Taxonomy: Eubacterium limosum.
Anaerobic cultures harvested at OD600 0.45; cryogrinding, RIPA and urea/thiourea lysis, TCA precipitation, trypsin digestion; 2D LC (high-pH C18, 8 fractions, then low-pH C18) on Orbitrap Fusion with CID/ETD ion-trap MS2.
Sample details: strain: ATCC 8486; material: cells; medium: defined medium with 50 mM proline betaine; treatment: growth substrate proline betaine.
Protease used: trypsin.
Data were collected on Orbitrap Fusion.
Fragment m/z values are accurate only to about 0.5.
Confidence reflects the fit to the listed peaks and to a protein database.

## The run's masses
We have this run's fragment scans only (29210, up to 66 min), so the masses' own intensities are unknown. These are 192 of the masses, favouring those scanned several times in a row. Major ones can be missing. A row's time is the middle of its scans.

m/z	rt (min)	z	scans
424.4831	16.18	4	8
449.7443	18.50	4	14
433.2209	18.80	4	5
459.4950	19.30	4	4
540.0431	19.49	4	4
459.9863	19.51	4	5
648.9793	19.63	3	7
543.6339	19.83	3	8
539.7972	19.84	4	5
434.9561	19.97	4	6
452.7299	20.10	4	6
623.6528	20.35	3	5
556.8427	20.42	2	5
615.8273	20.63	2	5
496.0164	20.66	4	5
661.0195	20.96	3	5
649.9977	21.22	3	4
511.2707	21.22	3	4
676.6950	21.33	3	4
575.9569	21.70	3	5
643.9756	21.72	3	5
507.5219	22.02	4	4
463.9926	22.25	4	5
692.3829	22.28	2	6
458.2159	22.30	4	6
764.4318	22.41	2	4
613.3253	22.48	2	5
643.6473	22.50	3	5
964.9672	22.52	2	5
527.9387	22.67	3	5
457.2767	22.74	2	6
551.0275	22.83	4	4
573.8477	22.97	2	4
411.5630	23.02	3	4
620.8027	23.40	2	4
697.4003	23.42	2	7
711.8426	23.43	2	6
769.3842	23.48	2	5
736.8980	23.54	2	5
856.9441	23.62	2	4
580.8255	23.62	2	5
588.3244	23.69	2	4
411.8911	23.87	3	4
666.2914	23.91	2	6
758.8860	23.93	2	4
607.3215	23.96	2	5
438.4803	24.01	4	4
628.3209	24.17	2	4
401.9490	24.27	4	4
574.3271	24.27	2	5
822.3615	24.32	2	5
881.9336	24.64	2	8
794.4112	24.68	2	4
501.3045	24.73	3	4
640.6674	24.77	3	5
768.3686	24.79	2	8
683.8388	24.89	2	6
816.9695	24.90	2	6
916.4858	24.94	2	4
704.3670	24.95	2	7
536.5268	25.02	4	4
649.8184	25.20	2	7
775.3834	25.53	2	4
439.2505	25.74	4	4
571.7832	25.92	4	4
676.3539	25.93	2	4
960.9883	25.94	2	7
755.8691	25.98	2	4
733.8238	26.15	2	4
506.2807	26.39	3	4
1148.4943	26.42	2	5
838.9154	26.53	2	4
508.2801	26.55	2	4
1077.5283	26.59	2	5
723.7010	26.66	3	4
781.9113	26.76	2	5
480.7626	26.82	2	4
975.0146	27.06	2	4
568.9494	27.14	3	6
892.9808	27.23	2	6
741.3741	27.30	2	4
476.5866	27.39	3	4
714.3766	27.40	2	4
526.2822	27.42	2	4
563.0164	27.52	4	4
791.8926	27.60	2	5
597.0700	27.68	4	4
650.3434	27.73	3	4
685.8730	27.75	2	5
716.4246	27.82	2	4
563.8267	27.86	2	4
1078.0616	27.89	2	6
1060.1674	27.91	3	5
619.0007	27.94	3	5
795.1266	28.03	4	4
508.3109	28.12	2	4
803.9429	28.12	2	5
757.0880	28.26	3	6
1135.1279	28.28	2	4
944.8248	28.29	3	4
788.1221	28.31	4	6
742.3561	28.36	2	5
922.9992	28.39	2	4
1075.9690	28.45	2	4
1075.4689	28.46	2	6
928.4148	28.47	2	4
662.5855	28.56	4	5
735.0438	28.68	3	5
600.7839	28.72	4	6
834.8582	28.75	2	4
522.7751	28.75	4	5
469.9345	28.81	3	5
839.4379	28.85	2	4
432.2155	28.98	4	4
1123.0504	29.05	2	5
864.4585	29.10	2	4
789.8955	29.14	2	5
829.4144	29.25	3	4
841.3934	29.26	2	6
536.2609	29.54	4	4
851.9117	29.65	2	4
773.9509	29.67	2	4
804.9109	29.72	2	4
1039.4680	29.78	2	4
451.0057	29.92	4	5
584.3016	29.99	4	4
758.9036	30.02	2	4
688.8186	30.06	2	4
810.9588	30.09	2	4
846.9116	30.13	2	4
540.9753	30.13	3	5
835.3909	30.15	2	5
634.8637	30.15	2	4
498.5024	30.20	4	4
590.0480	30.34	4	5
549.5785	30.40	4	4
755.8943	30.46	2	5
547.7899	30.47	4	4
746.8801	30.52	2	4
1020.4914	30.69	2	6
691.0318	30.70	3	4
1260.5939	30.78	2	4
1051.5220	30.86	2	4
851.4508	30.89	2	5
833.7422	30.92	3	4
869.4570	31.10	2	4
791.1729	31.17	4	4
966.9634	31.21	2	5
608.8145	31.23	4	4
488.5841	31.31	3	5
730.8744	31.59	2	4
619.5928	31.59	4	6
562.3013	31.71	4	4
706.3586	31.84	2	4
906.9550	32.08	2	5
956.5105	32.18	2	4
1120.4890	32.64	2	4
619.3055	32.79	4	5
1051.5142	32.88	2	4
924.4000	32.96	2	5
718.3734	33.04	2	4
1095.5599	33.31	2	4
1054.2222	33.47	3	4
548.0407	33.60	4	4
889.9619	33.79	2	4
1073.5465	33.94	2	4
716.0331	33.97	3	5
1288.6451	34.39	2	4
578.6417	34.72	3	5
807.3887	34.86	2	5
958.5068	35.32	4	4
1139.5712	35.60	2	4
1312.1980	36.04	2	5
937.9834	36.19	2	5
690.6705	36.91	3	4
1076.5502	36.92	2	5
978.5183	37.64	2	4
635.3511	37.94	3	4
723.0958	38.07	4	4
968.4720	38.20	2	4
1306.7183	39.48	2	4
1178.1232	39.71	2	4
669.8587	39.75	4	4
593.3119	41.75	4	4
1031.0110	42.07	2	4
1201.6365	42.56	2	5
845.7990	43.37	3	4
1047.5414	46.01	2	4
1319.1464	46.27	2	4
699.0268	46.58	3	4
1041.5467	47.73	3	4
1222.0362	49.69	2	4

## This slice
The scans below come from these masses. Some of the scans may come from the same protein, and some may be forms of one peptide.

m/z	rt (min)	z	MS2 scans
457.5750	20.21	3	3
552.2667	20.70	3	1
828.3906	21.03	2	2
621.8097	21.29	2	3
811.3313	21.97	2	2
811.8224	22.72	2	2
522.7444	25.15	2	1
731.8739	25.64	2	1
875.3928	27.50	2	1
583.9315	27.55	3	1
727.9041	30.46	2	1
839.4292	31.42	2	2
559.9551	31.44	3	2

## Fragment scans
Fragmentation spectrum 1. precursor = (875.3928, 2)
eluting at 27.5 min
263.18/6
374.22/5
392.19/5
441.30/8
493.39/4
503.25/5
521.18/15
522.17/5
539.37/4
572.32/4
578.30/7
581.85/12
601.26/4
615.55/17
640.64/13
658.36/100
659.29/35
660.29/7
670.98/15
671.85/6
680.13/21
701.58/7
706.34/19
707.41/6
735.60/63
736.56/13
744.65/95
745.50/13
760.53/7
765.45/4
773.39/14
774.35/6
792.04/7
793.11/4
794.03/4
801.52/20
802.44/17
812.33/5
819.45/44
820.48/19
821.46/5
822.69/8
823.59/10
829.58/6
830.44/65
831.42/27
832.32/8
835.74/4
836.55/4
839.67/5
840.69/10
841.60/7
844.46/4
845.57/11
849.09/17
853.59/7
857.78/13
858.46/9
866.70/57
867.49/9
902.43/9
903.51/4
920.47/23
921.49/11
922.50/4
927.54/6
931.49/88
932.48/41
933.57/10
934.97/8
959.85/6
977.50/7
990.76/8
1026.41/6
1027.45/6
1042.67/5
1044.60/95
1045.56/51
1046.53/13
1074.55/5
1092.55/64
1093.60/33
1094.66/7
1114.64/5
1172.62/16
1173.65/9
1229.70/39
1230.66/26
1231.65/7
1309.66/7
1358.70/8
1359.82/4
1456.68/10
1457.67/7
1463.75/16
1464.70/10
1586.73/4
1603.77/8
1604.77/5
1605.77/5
Peptide: FDEEGKLTGDGC(cam)FFK
Probability correct: 99%
Source protein: Solute-binding protein family 5 domain-containing protein (B2M23_01770, A0AAC9W509)
Fragment assignments:
263.18  b2
374.22  b3-H2O
392.19  b3
441.30  y3
493.39  a4
503.25  b4-H2O
521.18  b4
522.17  b4 isotope
578.30  b5
601.26  y4
615.55  y11^2+
658.36  y5
659.29  y5 isotope
670.98  y12-H2O^2+
680.13  y12^2+
706.34  b6
707.41  b6 isotope
735.60  y13-H2O^2+
744.65  y13^2+
773.39  y6
774.35  y6 isotope
801.52  b7-H2O
812.33  y7-H2O
819.45  b7
820.48  b7 isotope
830.44  y7
831.42  y7 isotope
866.70  precursor-H2O^2+
902.43  b8-H2O
920.47  b8
921.49  b8 isotope
931.49  y8
932.48  y8 isotope
977.50  b9
1027.45  y9-NH3
1044.60  y9
1045.56  y9 isotope
1074.55  b10-H2O
1092.55  b10
1093.60  b10 isotope
1172.62  y10
1173.65  y10 isotope
1229.70  y11
1230.66  y11 isotope
1309.66  b12
1358.70  y12
1359.82  y12 isotope
1456.68  b13
1457.67  b13 isotope
1586.73  b14-NH3
1603.77  b14
1604.77  b14 isotope

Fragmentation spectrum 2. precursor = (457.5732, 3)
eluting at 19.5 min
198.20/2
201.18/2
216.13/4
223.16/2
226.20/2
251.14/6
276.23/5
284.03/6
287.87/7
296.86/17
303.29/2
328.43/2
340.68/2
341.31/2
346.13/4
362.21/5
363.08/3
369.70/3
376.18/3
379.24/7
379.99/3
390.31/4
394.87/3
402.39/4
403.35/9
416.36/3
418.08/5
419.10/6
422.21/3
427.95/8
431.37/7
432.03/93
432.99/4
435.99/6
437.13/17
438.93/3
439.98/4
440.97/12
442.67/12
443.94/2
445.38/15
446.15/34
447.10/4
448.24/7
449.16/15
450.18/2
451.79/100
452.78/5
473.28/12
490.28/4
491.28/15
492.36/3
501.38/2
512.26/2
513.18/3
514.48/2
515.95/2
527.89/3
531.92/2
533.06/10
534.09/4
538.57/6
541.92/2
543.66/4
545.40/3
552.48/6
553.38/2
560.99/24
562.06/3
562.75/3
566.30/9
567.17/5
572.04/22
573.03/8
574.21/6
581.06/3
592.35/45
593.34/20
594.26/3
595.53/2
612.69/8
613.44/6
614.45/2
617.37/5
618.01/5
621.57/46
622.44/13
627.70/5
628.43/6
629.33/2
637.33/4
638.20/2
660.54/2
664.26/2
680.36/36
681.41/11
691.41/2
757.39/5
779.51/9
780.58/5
Peptide: HIWENVTESKK
Probability correct: 99%
Source protein: Solute-binding protein family 5 domain-containing protein (B2M23_01770, A0AAC9W509)
Fragment assignments:
223.16  a2
251.14  b2
296.86  y5^2+
362.21  y3
403.35  y7^2+
432.03  b7-H2O^2+
437.13  b3
440.97  b7^2+
451.79  precursor-H2O^3+
473.28  y4-H2O
491.28  y4
492.36  y4 isotope
560.99  y9^2+
566.30  b4
592.35  y5
593.34  y5 isotope
612.69  b10^2+
680.36  b5
681.41  b5 isotope
691.41  y6
779.51  b6
780.58  b6 isotope

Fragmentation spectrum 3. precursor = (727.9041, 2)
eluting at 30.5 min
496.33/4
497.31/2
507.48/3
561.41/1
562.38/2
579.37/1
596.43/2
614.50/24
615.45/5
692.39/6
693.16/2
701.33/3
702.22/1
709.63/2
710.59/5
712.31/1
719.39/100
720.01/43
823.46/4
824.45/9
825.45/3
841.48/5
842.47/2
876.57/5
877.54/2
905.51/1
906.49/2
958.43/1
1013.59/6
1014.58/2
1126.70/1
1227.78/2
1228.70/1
Peptide: QVTLHFDPLGSLK
Probability correct: 90%
Source protein: Solute-binding protein family 5 domain-containing protein (B2M23_01770, A0AAC9W509)
Fragment assignments:
507.48  y9^2+
561.41  b5-H2O
562.38  b5-NH3
579.37  b5
596.43  y6-H2O
614.50  y6
615.45  y6 isotope
719.39  precursor-H2O^2+
823.46  b7-H2O
824.45  b7-NH3
825.45  b7-NH3 isotope
841.48  b7
842.47  b7 isotope
876.57  y8
877.54  y8 isotope
1013.59  y9
1014.58  y9 isotope

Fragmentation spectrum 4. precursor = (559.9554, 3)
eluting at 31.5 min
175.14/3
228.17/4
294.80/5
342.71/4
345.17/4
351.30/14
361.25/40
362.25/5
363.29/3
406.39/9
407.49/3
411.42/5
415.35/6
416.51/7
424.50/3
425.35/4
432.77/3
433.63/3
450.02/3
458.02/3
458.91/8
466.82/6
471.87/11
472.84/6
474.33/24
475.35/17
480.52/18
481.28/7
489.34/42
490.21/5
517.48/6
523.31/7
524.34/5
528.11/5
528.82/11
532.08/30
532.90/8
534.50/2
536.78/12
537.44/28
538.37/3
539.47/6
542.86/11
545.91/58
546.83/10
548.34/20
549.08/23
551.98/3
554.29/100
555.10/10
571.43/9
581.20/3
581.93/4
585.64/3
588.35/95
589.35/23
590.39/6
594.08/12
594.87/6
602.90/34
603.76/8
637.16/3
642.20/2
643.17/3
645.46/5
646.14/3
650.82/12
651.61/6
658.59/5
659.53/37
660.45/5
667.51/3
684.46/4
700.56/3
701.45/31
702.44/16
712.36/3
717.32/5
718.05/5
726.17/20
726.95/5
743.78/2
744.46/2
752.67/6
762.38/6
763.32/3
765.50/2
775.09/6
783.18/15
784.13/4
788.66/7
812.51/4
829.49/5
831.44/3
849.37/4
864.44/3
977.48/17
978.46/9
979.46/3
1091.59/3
Peptide: LNYHSFSQLNLWR
Probability correct: 99%
Source protein: Solute-binding protein family 5 domain-containing protein (B2M23_01770, A0AAC9W509)
Fragment assignments:
175.14  y1
228.17  b2
351.30  y5^2+
361.25  y2
362.25  y2 isotope
415.35  y6^2+
458.91  y7^2+
474.33  y3
489.34  b8^2+
536.78  b9-H2O^2+
545.91  b9^2+
554.29  precursor-H2O^3+
571.43  y4-NH3
588.35  y4
589.35  y4 isotope
602.90  b10^2+
650.82  b11-NH3^2+ or b11-H2O^2+
659.53  b11^2+
684.46  y5-NH3
701.45  y5
702.44  y5 isotope
726.17  y11^2+
762.38  b6
763.32  b6 isotope
783.18  y12^2+
829.49  y6
831.44  b7-H2O
849.37  b7
977.48  b8
978.46  b8 isotope

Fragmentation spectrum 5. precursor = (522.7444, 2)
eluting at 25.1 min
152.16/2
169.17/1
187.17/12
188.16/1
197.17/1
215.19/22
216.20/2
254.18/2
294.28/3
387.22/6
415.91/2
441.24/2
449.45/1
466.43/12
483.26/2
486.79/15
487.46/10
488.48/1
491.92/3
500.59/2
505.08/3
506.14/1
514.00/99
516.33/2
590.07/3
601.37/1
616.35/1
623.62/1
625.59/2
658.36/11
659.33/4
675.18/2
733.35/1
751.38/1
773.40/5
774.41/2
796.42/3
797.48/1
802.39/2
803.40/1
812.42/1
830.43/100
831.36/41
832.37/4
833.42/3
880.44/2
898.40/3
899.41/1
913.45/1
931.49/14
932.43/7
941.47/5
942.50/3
Against scan 1, the neutral mass is about 705.30 Da lighter. Shared peaks include scan 1's y3, y5, y6, y7 and y8. Shifted by that mass: scan 1's b8 to 215.19 (b2 here), b10 to 387.22 (b4 here), b13 to 751.38 (b7 here), b14 to 898.40 (b8 here).
Peptide: LTGDGC(cam)FFK
Probability correct: 99%
Source protein: Solute-binding protein family 5 domain-containing protein (B2M23_01770, A0AAC9W509)
Fragment assignments:
187.17  a2
215.19  b2
294.28  y2
387.22  b4
441.24  y3
466.43  y8^2+
514.00  precursor-H2O^2+
658.36  y5
659.33  y5 isotope
751.38  b7
773.40  y6
774.41  y6 isotope
830.43  y7
831.36  y7 isotope
898.40  b8
899.41  b8 isotope
931.49  y8
932.43  y8 isotope

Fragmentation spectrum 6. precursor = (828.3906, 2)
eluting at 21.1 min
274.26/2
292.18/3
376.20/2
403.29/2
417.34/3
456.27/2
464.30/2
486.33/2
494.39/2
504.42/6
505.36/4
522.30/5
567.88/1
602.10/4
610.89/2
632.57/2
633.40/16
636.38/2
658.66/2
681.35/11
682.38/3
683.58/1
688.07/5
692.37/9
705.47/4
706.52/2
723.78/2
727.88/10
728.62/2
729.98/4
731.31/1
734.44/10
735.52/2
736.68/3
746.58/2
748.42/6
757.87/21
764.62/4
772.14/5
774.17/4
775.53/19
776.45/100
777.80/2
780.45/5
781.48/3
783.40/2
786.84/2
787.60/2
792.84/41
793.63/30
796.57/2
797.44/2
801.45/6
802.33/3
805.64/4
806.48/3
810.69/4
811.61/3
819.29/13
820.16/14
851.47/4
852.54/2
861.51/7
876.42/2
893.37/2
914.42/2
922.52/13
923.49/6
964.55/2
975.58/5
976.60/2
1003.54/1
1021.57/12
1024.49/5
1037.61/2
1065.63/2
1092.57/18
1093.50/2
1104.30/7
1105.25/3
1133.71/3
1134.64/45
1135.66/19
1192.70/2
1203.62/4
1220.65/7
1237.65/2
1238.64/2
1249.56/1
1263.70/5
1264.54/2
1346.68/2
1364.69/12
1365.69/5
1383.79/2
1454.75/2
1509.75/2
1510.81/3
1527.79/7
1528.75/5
Peptide: KYTEPDAAVGC(cam)GPYK
Probability correct: 99%
Source protein: Solute-binding protein family 5 domain-containing protein (B2M23_01770, A0AAC9W509) (or a close relative)
Fragment assignments:
464.30  y4
504.42  b4-H2O
522.30  b4
681.35  y6
682.38  y6 isotope
734.44  b6
735.52  b6 isotope
780.45  y7
781.48  y7 isotope
819.29  precursor-H2O^2+
851.47  y8
852.54  y8 isotope
922.52  y9
923.49  y9 isotope
975.58  b9
976.60  b9 isotope
1134.64  y11
1135.66  y11 isotope
1263.70  y12
1264.54  y12 isotope
1364.69  y13
1365.69  y13 isotope
1510.81  y14-NH3
1527.79  y14
1528.75  y14 isotope

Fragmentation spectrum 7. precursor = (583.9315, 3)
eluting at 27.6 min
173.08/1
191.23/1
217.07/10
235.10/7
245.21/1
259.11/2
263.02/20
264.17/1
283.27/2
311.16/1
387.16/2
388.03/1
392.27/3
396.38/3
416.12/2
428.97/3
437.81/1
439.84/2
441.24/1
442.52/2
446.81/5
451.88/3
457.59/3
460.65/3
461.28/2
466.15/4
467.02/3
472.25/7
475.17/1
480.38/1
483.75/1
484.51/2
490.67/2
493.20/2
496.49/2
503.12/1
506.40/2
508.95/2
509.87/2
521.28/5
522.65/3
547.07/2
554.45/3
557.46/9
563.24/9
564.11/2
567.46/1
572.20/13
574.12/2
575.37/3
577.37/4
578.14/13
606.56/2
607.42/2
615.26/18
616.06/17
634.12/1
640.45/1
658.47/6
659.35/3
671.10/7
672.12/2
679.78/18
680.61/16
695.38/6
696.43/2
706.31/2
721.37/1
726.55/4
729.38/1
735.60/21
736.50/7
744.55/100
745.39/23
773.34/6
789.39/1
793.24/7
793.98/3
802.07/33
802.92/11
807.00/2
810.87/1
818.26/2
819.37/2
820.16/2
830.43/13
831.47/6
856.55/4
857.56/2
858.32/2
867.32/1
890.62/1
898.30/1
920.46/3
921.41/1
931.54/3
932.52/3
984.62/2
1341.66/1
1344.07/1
Same neutral mass as scan 1, in a different charge state and at about the same time. The peaks in common include scan 1's b8, y5, y6, y7, y8, y11^2+, y12^2+ and y13^2+.
Peptide: FDEEGKLTGDGC(cam)FFK
Probability correct: 99%
Source protein: Solute-binding protein family 5 domain-containing protein (B2M23_01770, A0AAC9W509)
Fragment assignments:
235.10  a2
263.02  b2
392.27  b3
460.65  b8^2+
466.15  y8^2+
521.28  b4
575.37  b11^2+
615.26  y11^2+
658.47  y5
659.35  y5 isotope
679.78  y12^2+
735.60  y13-H2O^2+
744.55  y13^2+
773.34  y6
802.07  y14^2+
830.43  y7
831.47  y7 isotope
920.46  b8
921.41  b8 isotope
931.54  y8

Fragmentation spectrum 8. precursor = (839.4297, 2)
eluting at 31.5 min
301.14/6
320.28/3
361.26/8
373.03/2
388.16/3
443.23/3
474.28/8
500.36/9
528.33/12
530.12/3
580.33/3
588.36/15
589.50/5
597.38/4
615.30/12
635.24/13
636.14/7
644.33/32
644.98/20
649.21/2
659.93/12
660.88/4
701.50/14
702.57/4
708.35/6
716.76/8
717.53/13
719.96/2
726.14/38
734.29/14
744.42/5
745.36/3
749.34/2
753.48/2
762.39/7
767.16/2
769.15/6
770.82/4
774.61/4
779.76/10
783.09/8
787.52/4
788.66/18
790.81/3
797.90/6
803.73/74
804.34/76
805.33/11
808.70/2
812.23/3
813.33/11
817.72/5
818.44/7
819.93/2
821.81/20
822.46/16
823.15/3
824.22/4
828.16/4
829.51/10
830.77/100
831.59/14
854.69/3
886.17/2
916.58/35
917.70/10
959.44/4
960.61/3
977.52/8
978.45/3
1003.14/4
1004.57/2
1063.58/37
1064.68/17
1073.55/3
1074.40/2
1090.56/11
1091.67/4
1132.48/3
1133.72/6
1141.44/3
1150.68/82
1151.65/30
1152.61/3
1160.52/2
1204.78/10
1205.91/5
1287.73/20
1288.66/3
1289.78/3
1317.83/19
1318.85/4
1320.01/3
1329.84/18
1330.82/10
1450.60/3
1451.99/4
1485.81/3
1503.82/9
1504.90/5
The same neutral mass as scan 4, at another charge and at about the same time. The peaks in common include that scan's b8, y2, y3, y4, y5, y6, y11^2+ and y12^2+.
Peptide: LNYHSFSQLNLWR
Probability correct: 99%
Source protein: Solute-binding protein family 5 domain-containing protein (B2M23_01770, A0AAC9W509)
Fragment assignments:
361.26  y2
474.28  y3
500.36  a4
528.33  b4
588.36  y4
589.50  y4 isotope
597.38  b5-H2O
615.30  b5
644.33  y10^2+
701.50  y5
702.57  y5 isotope
726.14  y11^2+
744.42  b6-H2O
762.39  b6
783.09  y12^2+
829.51  y6
830.77  precursor-H2O^2+
916.58  y7
917.70  y7 isotope
959.44  b8-H2O
977.52  b8
978.45  b8 isotope
1063.58  y8
1064.68  y8 isotope
1073.55  b9-NH3
1074.40  b9-NH3 isotope
1090.56  b9
1091.67  b9 isotope
1133.72  y9-NH3
1150.68  y9
1151.65  y9 isotope
1204.78  b10
1205.91  b10 isotope
1287.73  y10
1288.66  y10 isotope
1317.83  b11
1318.85  b11 isotope
1485.81  b12-H2O
1503.82  b12
1504.90  b12 isotope

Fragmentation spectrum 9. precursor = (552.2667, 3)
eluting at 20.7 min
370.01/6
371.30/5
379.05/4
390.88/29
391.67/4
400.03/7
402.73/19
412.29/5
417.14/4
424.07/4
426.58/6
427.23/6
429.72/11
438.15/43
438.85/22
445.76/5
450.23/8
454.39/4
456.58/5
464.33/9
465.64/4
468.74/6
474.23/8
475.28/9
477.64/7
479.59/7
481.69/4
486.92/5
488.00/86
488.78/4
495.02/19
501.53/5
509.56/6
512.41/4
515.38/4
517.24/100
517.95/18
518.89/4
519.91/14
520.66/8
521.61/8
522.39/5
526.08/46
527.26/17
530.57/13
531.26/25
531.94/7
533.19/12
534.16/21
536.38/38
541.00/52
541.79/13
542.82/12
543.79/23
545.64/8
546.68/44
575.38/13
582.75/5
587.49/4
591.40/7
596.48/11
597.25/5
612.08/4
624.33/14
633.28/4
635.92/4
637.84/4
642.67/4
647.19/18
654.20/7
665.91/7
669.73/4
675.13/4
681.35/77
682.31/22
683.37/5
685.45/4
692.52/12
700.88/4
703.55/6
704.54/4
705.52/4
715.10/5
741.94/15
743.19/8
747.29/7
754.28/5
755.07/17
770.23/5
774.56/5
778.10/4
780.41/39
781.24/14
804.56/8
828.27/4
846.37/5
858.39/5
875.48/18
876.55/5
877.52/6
Peptide: KYTEPNAAVGC(cam)GPYK
Probability correct: 98%
Source protein: Solute-binding protein family 5 domain-containing protein (B2M23_01770, A0AAC9W509)
Fragment assignments:
390.88  y7^2+
402.73  b7^2+
438.15  b8^2+
464.33  y4
488.00  b9^2+
546.68  precursor-H2O^3+
596.48  b11^2+
624.33  y5
681.35  y6
755.07  b14^2+ or y14-H2O^2+
780.41  y7
781.24  y7 isotope
804.56  b7
875.48  b8
876.55  b8 isotope

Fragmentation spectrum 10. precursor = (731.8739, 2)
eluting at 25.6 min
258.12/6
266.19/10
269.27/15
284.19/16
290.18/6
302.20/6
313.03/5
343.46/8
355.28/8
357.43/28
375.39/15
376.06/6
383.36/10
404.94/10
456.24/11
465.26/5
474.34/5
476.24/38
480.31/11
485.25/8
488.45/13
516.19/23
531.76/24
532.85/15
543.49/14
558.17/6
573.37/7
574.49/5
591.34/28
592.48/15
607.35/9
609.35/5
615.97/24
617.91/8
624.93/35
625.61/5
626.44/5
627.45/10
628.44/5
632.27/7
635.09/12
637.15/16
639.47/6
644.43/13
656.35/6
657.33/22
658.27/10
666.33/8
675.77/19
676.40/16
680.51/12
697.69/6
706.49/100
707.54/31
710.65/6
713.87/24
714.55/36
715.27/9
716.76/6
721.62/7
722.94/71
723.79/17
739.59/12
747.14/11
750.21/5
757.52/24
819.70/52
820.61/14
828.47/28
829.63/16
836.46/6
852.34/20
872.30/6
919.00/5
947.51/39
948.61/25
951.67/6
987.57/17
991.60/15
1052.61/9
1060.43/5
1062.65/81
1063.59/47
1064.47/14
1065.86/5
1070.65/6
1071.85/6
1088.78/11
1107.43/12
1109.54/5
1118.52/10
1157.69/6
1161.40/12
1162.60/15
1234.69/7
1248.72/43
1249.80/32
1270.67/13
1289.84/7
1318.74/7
Peptide: ITSVDQIDDTSIR
Probability correct: 99%
Source protein: Solute-binding protein family 5 domain-containing protein (B2M23_01770, A0AAC9W509)
Fragment assignments:
284.19  b3-H2O
302.20  b3
375.39  y3
383.36  b4-H2O
474.34  y8^2+
476.24  y4
488.45  a5
516.19  b5
573.37  y5-H2O
591.34  y5
624.93  y11^2+
626.44  b6-H2O
627.45  b6-NH3
628.44  b6-NH3 isotope
644.43  b6
706.49  y6
707.54  y6 isotope
722.94  precursor-H2O^2+
739.59  b7-H2O
757.52  b7
819.70  y7
820.61  y7 isotope
947.51  y8
948.61  y8 isotope
987.57  b9
1062.65  y9
1063.59  y9 isotope
1070.65  b10-H2O
1088.78  b10
1157.69  b11-H2O
1248.72  y11
1249.80  y11 isotope
1270.67  b12-H2O

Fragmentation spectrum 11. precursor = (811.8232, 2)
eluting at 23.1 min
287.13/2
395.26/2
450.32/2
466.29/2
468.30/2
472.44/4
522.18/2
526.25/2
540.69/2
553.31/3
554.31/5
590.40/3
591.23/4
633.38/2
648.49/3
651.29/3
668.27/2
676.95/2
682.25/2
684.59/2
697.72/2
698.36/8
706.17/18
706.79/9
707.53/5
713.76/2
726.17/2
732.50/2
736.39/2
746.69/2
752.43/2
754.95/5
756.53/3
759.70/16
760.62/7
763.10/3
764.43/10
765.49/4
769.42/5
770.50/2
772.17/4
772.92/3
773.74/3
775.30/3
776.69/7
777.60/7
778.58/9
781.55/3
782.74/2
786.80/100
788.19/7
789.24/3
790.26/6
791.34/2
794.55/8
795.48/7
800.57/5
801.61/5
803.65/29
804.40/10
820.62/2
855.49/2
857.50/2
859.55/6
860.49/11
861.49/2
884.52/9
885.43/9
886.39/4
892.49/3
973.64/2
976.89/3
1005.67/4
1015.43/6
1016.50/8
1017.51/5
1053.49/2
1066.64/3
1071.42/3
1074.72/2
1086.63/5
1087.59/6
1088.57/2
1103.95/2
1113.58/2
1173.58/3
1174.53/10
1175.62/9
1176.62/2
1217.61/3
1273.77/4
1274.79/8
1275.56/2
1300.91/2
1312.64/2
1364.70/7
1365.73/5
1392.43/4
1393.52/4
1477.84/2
Peptide: NDGYSAMN(deam)SESAYGR
Probability correct: 90%
Source protein: Solute-binding protein family 5 domain-containing protein (B2M23_01770, A0AAC9W509)
Fragment assignments:
395.26  y3
450.32  b4
466.29  y4
553.31  y5
591.23  b6-NH3
769.42  y7
770.50  y7 isotope
803.65  precursor-NH3^2+
884.52  y8
1015.43  y9
1173.58  y11

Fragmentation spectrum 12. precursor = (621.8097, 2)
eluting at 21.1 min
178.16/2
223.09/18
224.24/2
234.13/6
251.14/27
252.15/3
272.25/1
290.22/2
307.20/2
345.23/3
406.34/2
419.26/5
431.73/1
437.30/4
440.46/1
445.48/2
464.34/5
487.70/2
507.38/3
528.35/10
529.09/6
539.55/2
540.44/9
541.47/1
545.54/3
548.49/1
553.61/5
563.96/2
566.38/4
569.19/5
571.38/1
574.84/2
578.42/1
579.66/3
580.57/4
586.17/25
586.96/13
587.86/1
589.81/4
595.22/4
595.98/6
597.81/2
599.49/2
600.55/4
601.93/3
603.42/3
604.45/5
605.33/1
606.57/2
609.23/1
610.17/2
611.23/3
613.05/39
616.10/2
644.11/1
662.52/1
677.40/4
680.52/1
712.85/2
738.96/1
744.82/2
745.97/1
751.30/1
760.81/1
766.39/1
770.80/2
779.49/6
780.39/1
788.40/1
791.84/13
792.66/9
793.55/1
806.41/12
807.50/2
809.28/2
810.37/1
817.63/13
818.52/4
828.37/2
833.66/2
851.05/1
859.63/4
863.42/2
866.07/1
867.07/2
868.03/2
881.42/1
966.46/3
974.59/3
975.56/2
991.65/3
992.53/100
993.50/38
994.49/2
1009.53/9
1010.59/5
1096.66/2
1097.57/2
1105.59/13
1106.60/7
Relative to scan 2, the neutral mass is about 128.09 Da lighter. Recurring here: scan 2's b2, b3, b4 and b6. Shifted by that mass: scan 2's y3 to 234.13 (y2 here), y5 to 464.34 (y4 here).
Peptide: HIWENVTESK
Probability correct: 99%
Source protein: Solute-binding protein family 5 domain-containing protein (B2M23_01770, A0AAC9W509)
Fragment assignments:
223.09  a2
234.13  y2
251.14  b2
345.23  y3-H2O
419.26  b3-H2O
437.30  b3
464.34  y4
566.38  b4
613.05  precursor-H2O^2+
677.40  y6
779.49  b6
780.39  b6 isotope
806.41  y7
807.50  y7 isotope
974.59  y8-H2O
992.53  y8
993.50  y8 isotope
1009.53  b8
1010.59  b8 isotope
1096.66  b9
1097.57  b9 isotope
1105.59  y9
1106.60  y9 isotope

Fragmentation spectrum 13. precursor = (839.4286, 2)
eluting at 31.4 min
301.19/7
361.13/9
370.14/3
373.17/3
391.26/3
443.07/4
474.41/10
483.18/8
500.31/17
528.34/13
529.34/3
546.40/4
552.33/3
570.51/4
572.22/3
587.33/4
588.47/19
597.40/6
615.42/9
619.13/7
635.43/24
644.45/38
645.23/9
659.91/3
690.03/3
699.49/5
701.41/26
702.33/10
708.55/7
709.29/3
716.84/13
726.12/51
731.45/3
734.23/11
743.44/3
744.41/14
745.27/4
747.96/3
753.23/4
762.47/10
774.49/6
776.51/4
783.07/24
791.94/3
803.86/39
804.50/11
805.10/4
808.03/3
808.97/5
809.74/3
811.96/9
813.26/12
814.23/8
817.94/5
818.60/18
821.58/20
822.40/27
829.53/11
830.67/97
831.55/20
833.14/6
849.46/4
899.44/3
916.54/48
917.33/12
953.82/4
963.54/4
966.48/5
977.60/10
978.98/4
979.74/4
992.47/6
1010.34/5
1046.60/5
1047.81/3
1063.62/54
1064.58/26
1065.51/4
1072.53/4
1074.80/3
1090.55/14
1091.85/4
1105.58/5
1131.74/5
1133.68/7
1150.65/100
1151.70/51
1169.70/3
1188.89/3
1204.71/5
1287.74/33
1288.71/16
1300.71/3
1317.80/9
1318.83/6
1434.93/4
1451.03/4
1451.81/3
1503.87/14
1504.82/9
The same neutral mass as scan 4, at another charge and at about the same time. The peaks in common include scan 4's b8, y2, y3, y4, y5, y6, y11^2+ and y12^2+.
Peptide: LNYHSFSQLNLWR
Probability correct: 99%
Source protein: Solute-binding protein family 5 domain-containing protein (B2M23_01770, A0AAC9W509)
Fragment assignments:
361.13  y2
373.17  b3-H2O
391.26  b3
474.41  y3
500.31  a4
528.34  b4
529.34  b4 isotope
587.33  a5
588.47  y4
597.40  b5-H2O
615.42  b5
635.43  y10-H2O^2+
644.45  y10^2+
701.41  y5
702.33  y5 isotope
726.12  y11^2+
744.41  b6-H2O
745.27  b6-H2O isotope
762.47  b6
783.07  y12^2+
829.53  y6
830.67  precursor-H2O^2+
849.46  b7
899.44  y7-NH3
916.54  y7
977.60  b8
1046.60  y8-NH3
1063.62  y8
1064.58  y8 isotope
1072.53  b9-H2O
1090.55  b9
1133.68  y9-NH3
1150.65  y9
1151.70  y9 isotope
1204.71  b10
1287.74  y10
1288.71  y10 isotope
1300.71  b11-NH3
1317.80  b11
1318.83  b11 isotope
1503.87  b12
1504.82  b12 isotope

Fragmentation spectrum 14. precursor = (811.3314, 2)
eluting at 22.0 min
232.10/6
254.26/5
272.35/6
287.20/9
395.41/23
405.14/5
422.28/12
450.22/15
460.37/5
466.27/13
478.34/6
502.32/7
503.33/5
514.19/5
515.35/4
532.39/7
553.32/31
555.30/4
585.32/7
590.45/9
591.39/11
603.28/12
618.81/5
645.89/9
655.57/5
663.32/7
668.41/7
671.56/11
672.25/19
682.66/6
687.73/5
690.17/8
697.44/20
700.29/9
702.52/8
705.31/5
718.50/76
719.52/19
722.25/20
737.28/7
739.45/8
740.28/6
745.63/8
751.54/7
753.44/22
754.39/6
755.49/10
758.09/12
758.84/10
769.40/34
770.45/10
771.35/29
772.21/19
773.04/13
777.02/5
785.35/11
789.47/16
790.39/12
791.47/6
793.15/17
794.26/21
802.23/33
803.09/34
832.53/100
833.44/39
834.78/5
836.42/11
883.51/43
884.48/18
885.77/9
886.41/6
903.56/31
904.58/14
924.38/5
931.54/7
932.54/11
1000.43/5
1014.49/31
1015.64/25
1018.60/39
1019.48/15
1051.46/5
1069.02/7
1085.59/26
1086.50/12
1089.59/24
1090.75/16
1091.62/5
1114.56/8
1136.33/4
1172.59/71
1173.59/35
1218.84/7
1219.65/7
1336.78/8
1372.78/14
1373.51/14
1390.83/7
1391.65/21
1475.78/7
Against scan 11, this peptide measures about 0.98 Da lighter. Shared peaks include scan 11's b4, y3, y4, y5 and y7.
Peptide: NDGYSAMNSESAYGR
Probability correct: 99%
Source protein: Solute-binding protein family 5 domain-containing protein (B2M23_01770, A0AAC9W509)
Fragment assignments:
232.10  y2
287.20  b3
395.41  y3
422.28  a4
450.22  b4
466.27  y4
553.32  y5
591.39  b6-NH3
668.41  y12^2+
722.25  b7-NH3
739.45  b7
751.54  y7-H2O
769.40  y7
770.45  y7 isotope
802.23  precursor-H2O^2+
836.42  b8-NH3
883.51  y8
884.48  y8 isotope
1014.49  y9
1015.64  y9 isotope
1051.46  b10-H2O
1085.59  y10
1086.50  y10 isotope
1172.59  y11
1173.59  y11 isotope
1373.51  b13-NH3

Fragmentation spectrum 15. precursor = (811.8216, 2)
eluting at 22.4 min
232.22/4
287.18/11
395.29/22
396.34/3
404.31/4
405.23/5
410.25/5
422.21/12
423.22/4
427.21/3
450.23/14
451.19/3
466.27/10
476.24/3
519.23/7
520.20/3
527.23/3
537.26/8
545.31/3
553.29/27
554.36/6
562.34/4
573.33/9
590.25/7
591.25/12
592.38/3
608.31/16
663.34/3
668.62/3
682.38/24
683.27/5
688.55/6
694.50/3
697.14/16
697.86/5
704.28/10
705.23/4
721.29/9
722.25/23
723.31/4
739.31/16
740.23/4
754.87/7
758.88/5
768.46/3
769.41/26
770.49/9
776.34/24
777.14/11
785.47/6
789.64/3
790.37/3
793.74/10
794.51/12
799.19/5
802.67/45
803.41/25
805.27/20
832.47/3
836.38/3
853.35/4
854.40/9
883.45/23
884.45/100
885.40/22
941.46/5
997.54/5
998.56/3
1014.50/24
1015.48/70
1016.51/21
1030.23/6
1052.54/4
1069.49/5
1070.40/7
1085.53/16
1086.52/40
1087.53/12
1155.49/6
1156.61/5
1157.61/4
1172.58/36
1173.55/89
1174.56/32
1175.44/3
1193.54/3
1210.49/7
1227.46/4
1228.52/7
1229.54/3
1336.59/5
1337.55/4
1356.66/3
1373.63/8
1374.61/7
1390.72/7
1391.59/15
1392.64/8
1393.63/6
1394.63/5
Same precursor as scan 11. The peaks in common include scan 11's b4, y3, y4, y5, y7, y8, y9 and y11.
Peptide: NDGYSAMN(deam)SESAYGR
Probability correct: 98%
Source protein: Solute-binding protein family 5 domain-containing protein (B2M23_01770, A0AAC9W509)
Fragment assignments:
232.22  y2
287.18  b3
395.29  y3
396.34  y3 isotope
422.21  a4
450.23  b4
451.19  b4 isotope
466.27  y4
519.23  b5-H2O
537.26  b5
553.29  y5
554.36  y5 isotope
590.25  b6-H2O
591.25  b6-NH3
592.38  b6-NH3 isotope
608.31  b6
682.38  y6
683.27  y6 isotope
721.29  b7-H2O
722.25  b7-NH3
723.31  b7-NH3 isotope
739.31  b7
740.23  b7 isotope
754.87  y14^2+
769.41  y7
770.49  y7 isotope
802.67  precursor-H2O^2+
836.38  b8-H2O
854.40  b8
884.45  y8
885.40  y8 isotope
941.46  b9
997.54  y9-H2O
998.56  y9-H2O isotope
1015.48  y9
1016.51  y9 isotope
1069.49  y10-NH3
1070.40  b10
1086.52  y10
1087.53  y10 isotope
1155.49  y11-H2O
1173.55  y11
1174.56  y11 isotope
1210.49  b12-H2O
1228.52  b12
1229.54  b12 isotope
1336.59  y12
1337.55  y12 isotope
1373.63  b13-H2O
1391.59  b13
1392.64  b13 isotope

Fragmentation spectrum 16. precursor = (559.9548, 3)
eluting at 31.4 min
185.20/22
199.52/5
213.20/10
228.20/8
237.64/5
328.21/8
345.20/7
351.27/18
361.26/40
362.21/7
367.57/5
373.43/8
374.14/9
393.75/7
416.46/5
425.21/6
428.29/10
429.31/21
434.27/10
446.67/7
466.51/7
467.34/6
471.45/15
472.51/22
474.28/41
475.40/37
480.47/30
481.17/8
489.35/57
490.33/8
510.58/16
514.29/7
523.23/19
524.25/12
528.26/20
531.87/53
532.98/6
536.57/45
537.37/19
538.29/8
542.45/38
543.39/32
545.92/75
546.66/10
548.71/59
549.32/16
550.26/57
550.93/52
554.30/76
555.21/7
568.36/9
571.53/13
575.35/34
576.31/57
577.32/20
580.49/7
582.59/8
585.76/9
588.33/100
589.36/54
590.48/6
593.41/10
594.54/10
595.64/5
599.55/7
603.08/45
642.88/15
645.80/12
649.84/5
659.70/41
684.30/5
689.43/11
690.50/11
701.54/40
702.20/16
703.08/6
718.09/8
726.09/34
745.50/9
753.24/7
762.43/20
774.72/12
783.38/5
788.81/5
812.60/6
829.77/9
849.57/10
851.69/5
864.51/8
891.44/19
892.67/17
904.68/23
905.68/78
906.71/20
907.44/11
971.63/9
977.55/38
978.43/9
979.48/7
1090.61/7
Same neutral mass as scan 13, in a different charge state and at about the same time. Recurring here: that scan's b7, b8, b9, y2, y3, y4, y5 and y11^2+.
Peptide: LNYHSFSQLNLWR
Probability correct: 99%
Source protein: Solute-binding protein family 5 domain-containing protein (B2M23_01770, A0AAC9W509)
Fragment assignments:
228.20  b2
351.27  y5^2+
361.26  y2
362.21  y2 isotope
425.21  b7^2+
474.28  y3
480.47  b8-H2O^2+
489.35  b8^2+
528.26  b4
545.92  b9^2+
554.30  precursor-H2O^3+
588.33  y4
603.08  b10^2+
659.70  b11^2+
701.54  y5
726.09  y11^2+
762.43  b6
849.57  b7
977.55  b8
978.43  b8 isotope
1090.61  b9

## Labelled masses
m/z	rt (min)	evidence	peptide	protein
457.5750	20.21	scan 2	HIWENVTESKK	Solute-binding protein family 5 domain-containing protein (A0AAC9W509)
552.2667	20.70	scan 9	KYTEPNAAVGC(cam)GPYK	Solute-binding protein family 5 domain-containing protein (A0AAC9W509)
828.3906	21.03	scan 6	KYTEPDAAVGC(cam)GPYK	Solute-binding protein family 5 domain-containing protein (A0AAC9W509) (or a close relative)
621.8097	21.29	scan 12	HIWENVTESK	Solute-binding protein family 5 domain-containing protein (A0AAC9W509)
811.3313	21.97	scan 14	NDGYSAMNSESAYGR	Solute-binding protein family 5 domain-containing protein (A0AAC9W509)
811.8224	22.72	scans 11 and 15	NDGYSAMN(deam)SESAYGR	Solute-binding protein family 5 domain-containing protein (A0AAC9W509)
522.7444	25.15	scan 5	LTGDGC(cam)FFK	Solute-binding protein family 5 domain-containing protein (A0AAC9W509)
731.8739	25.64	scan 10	ITSVDQIDDTSIR	Solute-binding protein family 5 domain-containing protein (A0AAC9W509)
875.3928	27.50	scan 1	FDEEGKLTGDGC(cam)FFK	Solute-binding protein family 5 domain-containing protein (A0AAC9W509)
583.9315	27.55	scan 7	FDEEGKLTGDGC(cam)FFK	Solute-binding protein family 5 domain-containing protein (A0AAC9W509)
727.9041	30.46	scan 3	QVTLHFDPLGSLK	Solute-binding protein family 5 domain-containing protein (A0AAC9W509)
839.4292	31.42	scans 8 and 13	LNYHSFSQLNLWR	Solute-binding protein family 5 domain-containing protein (A0AAC9W509)
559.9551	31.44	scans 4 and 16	LNYHSFSQLNLWR	Solute-binding protein family 5 domain-containing protein (A0AAC9W509)

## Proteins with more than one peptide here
- Scans 1, 2, 3, 4, 5, 6, 7, 8, 9, 10, 11, 12, 13, 14, 15 and 16: 10 peptides of Solute-binding protein family 5 domain-containing protein (B2M23_01770, A0AAC9W509). These scans cover residues 47-89, 99-111, 141-153 and 178-202 of its 545 residues. 1 of the peptides could also come from a close relative.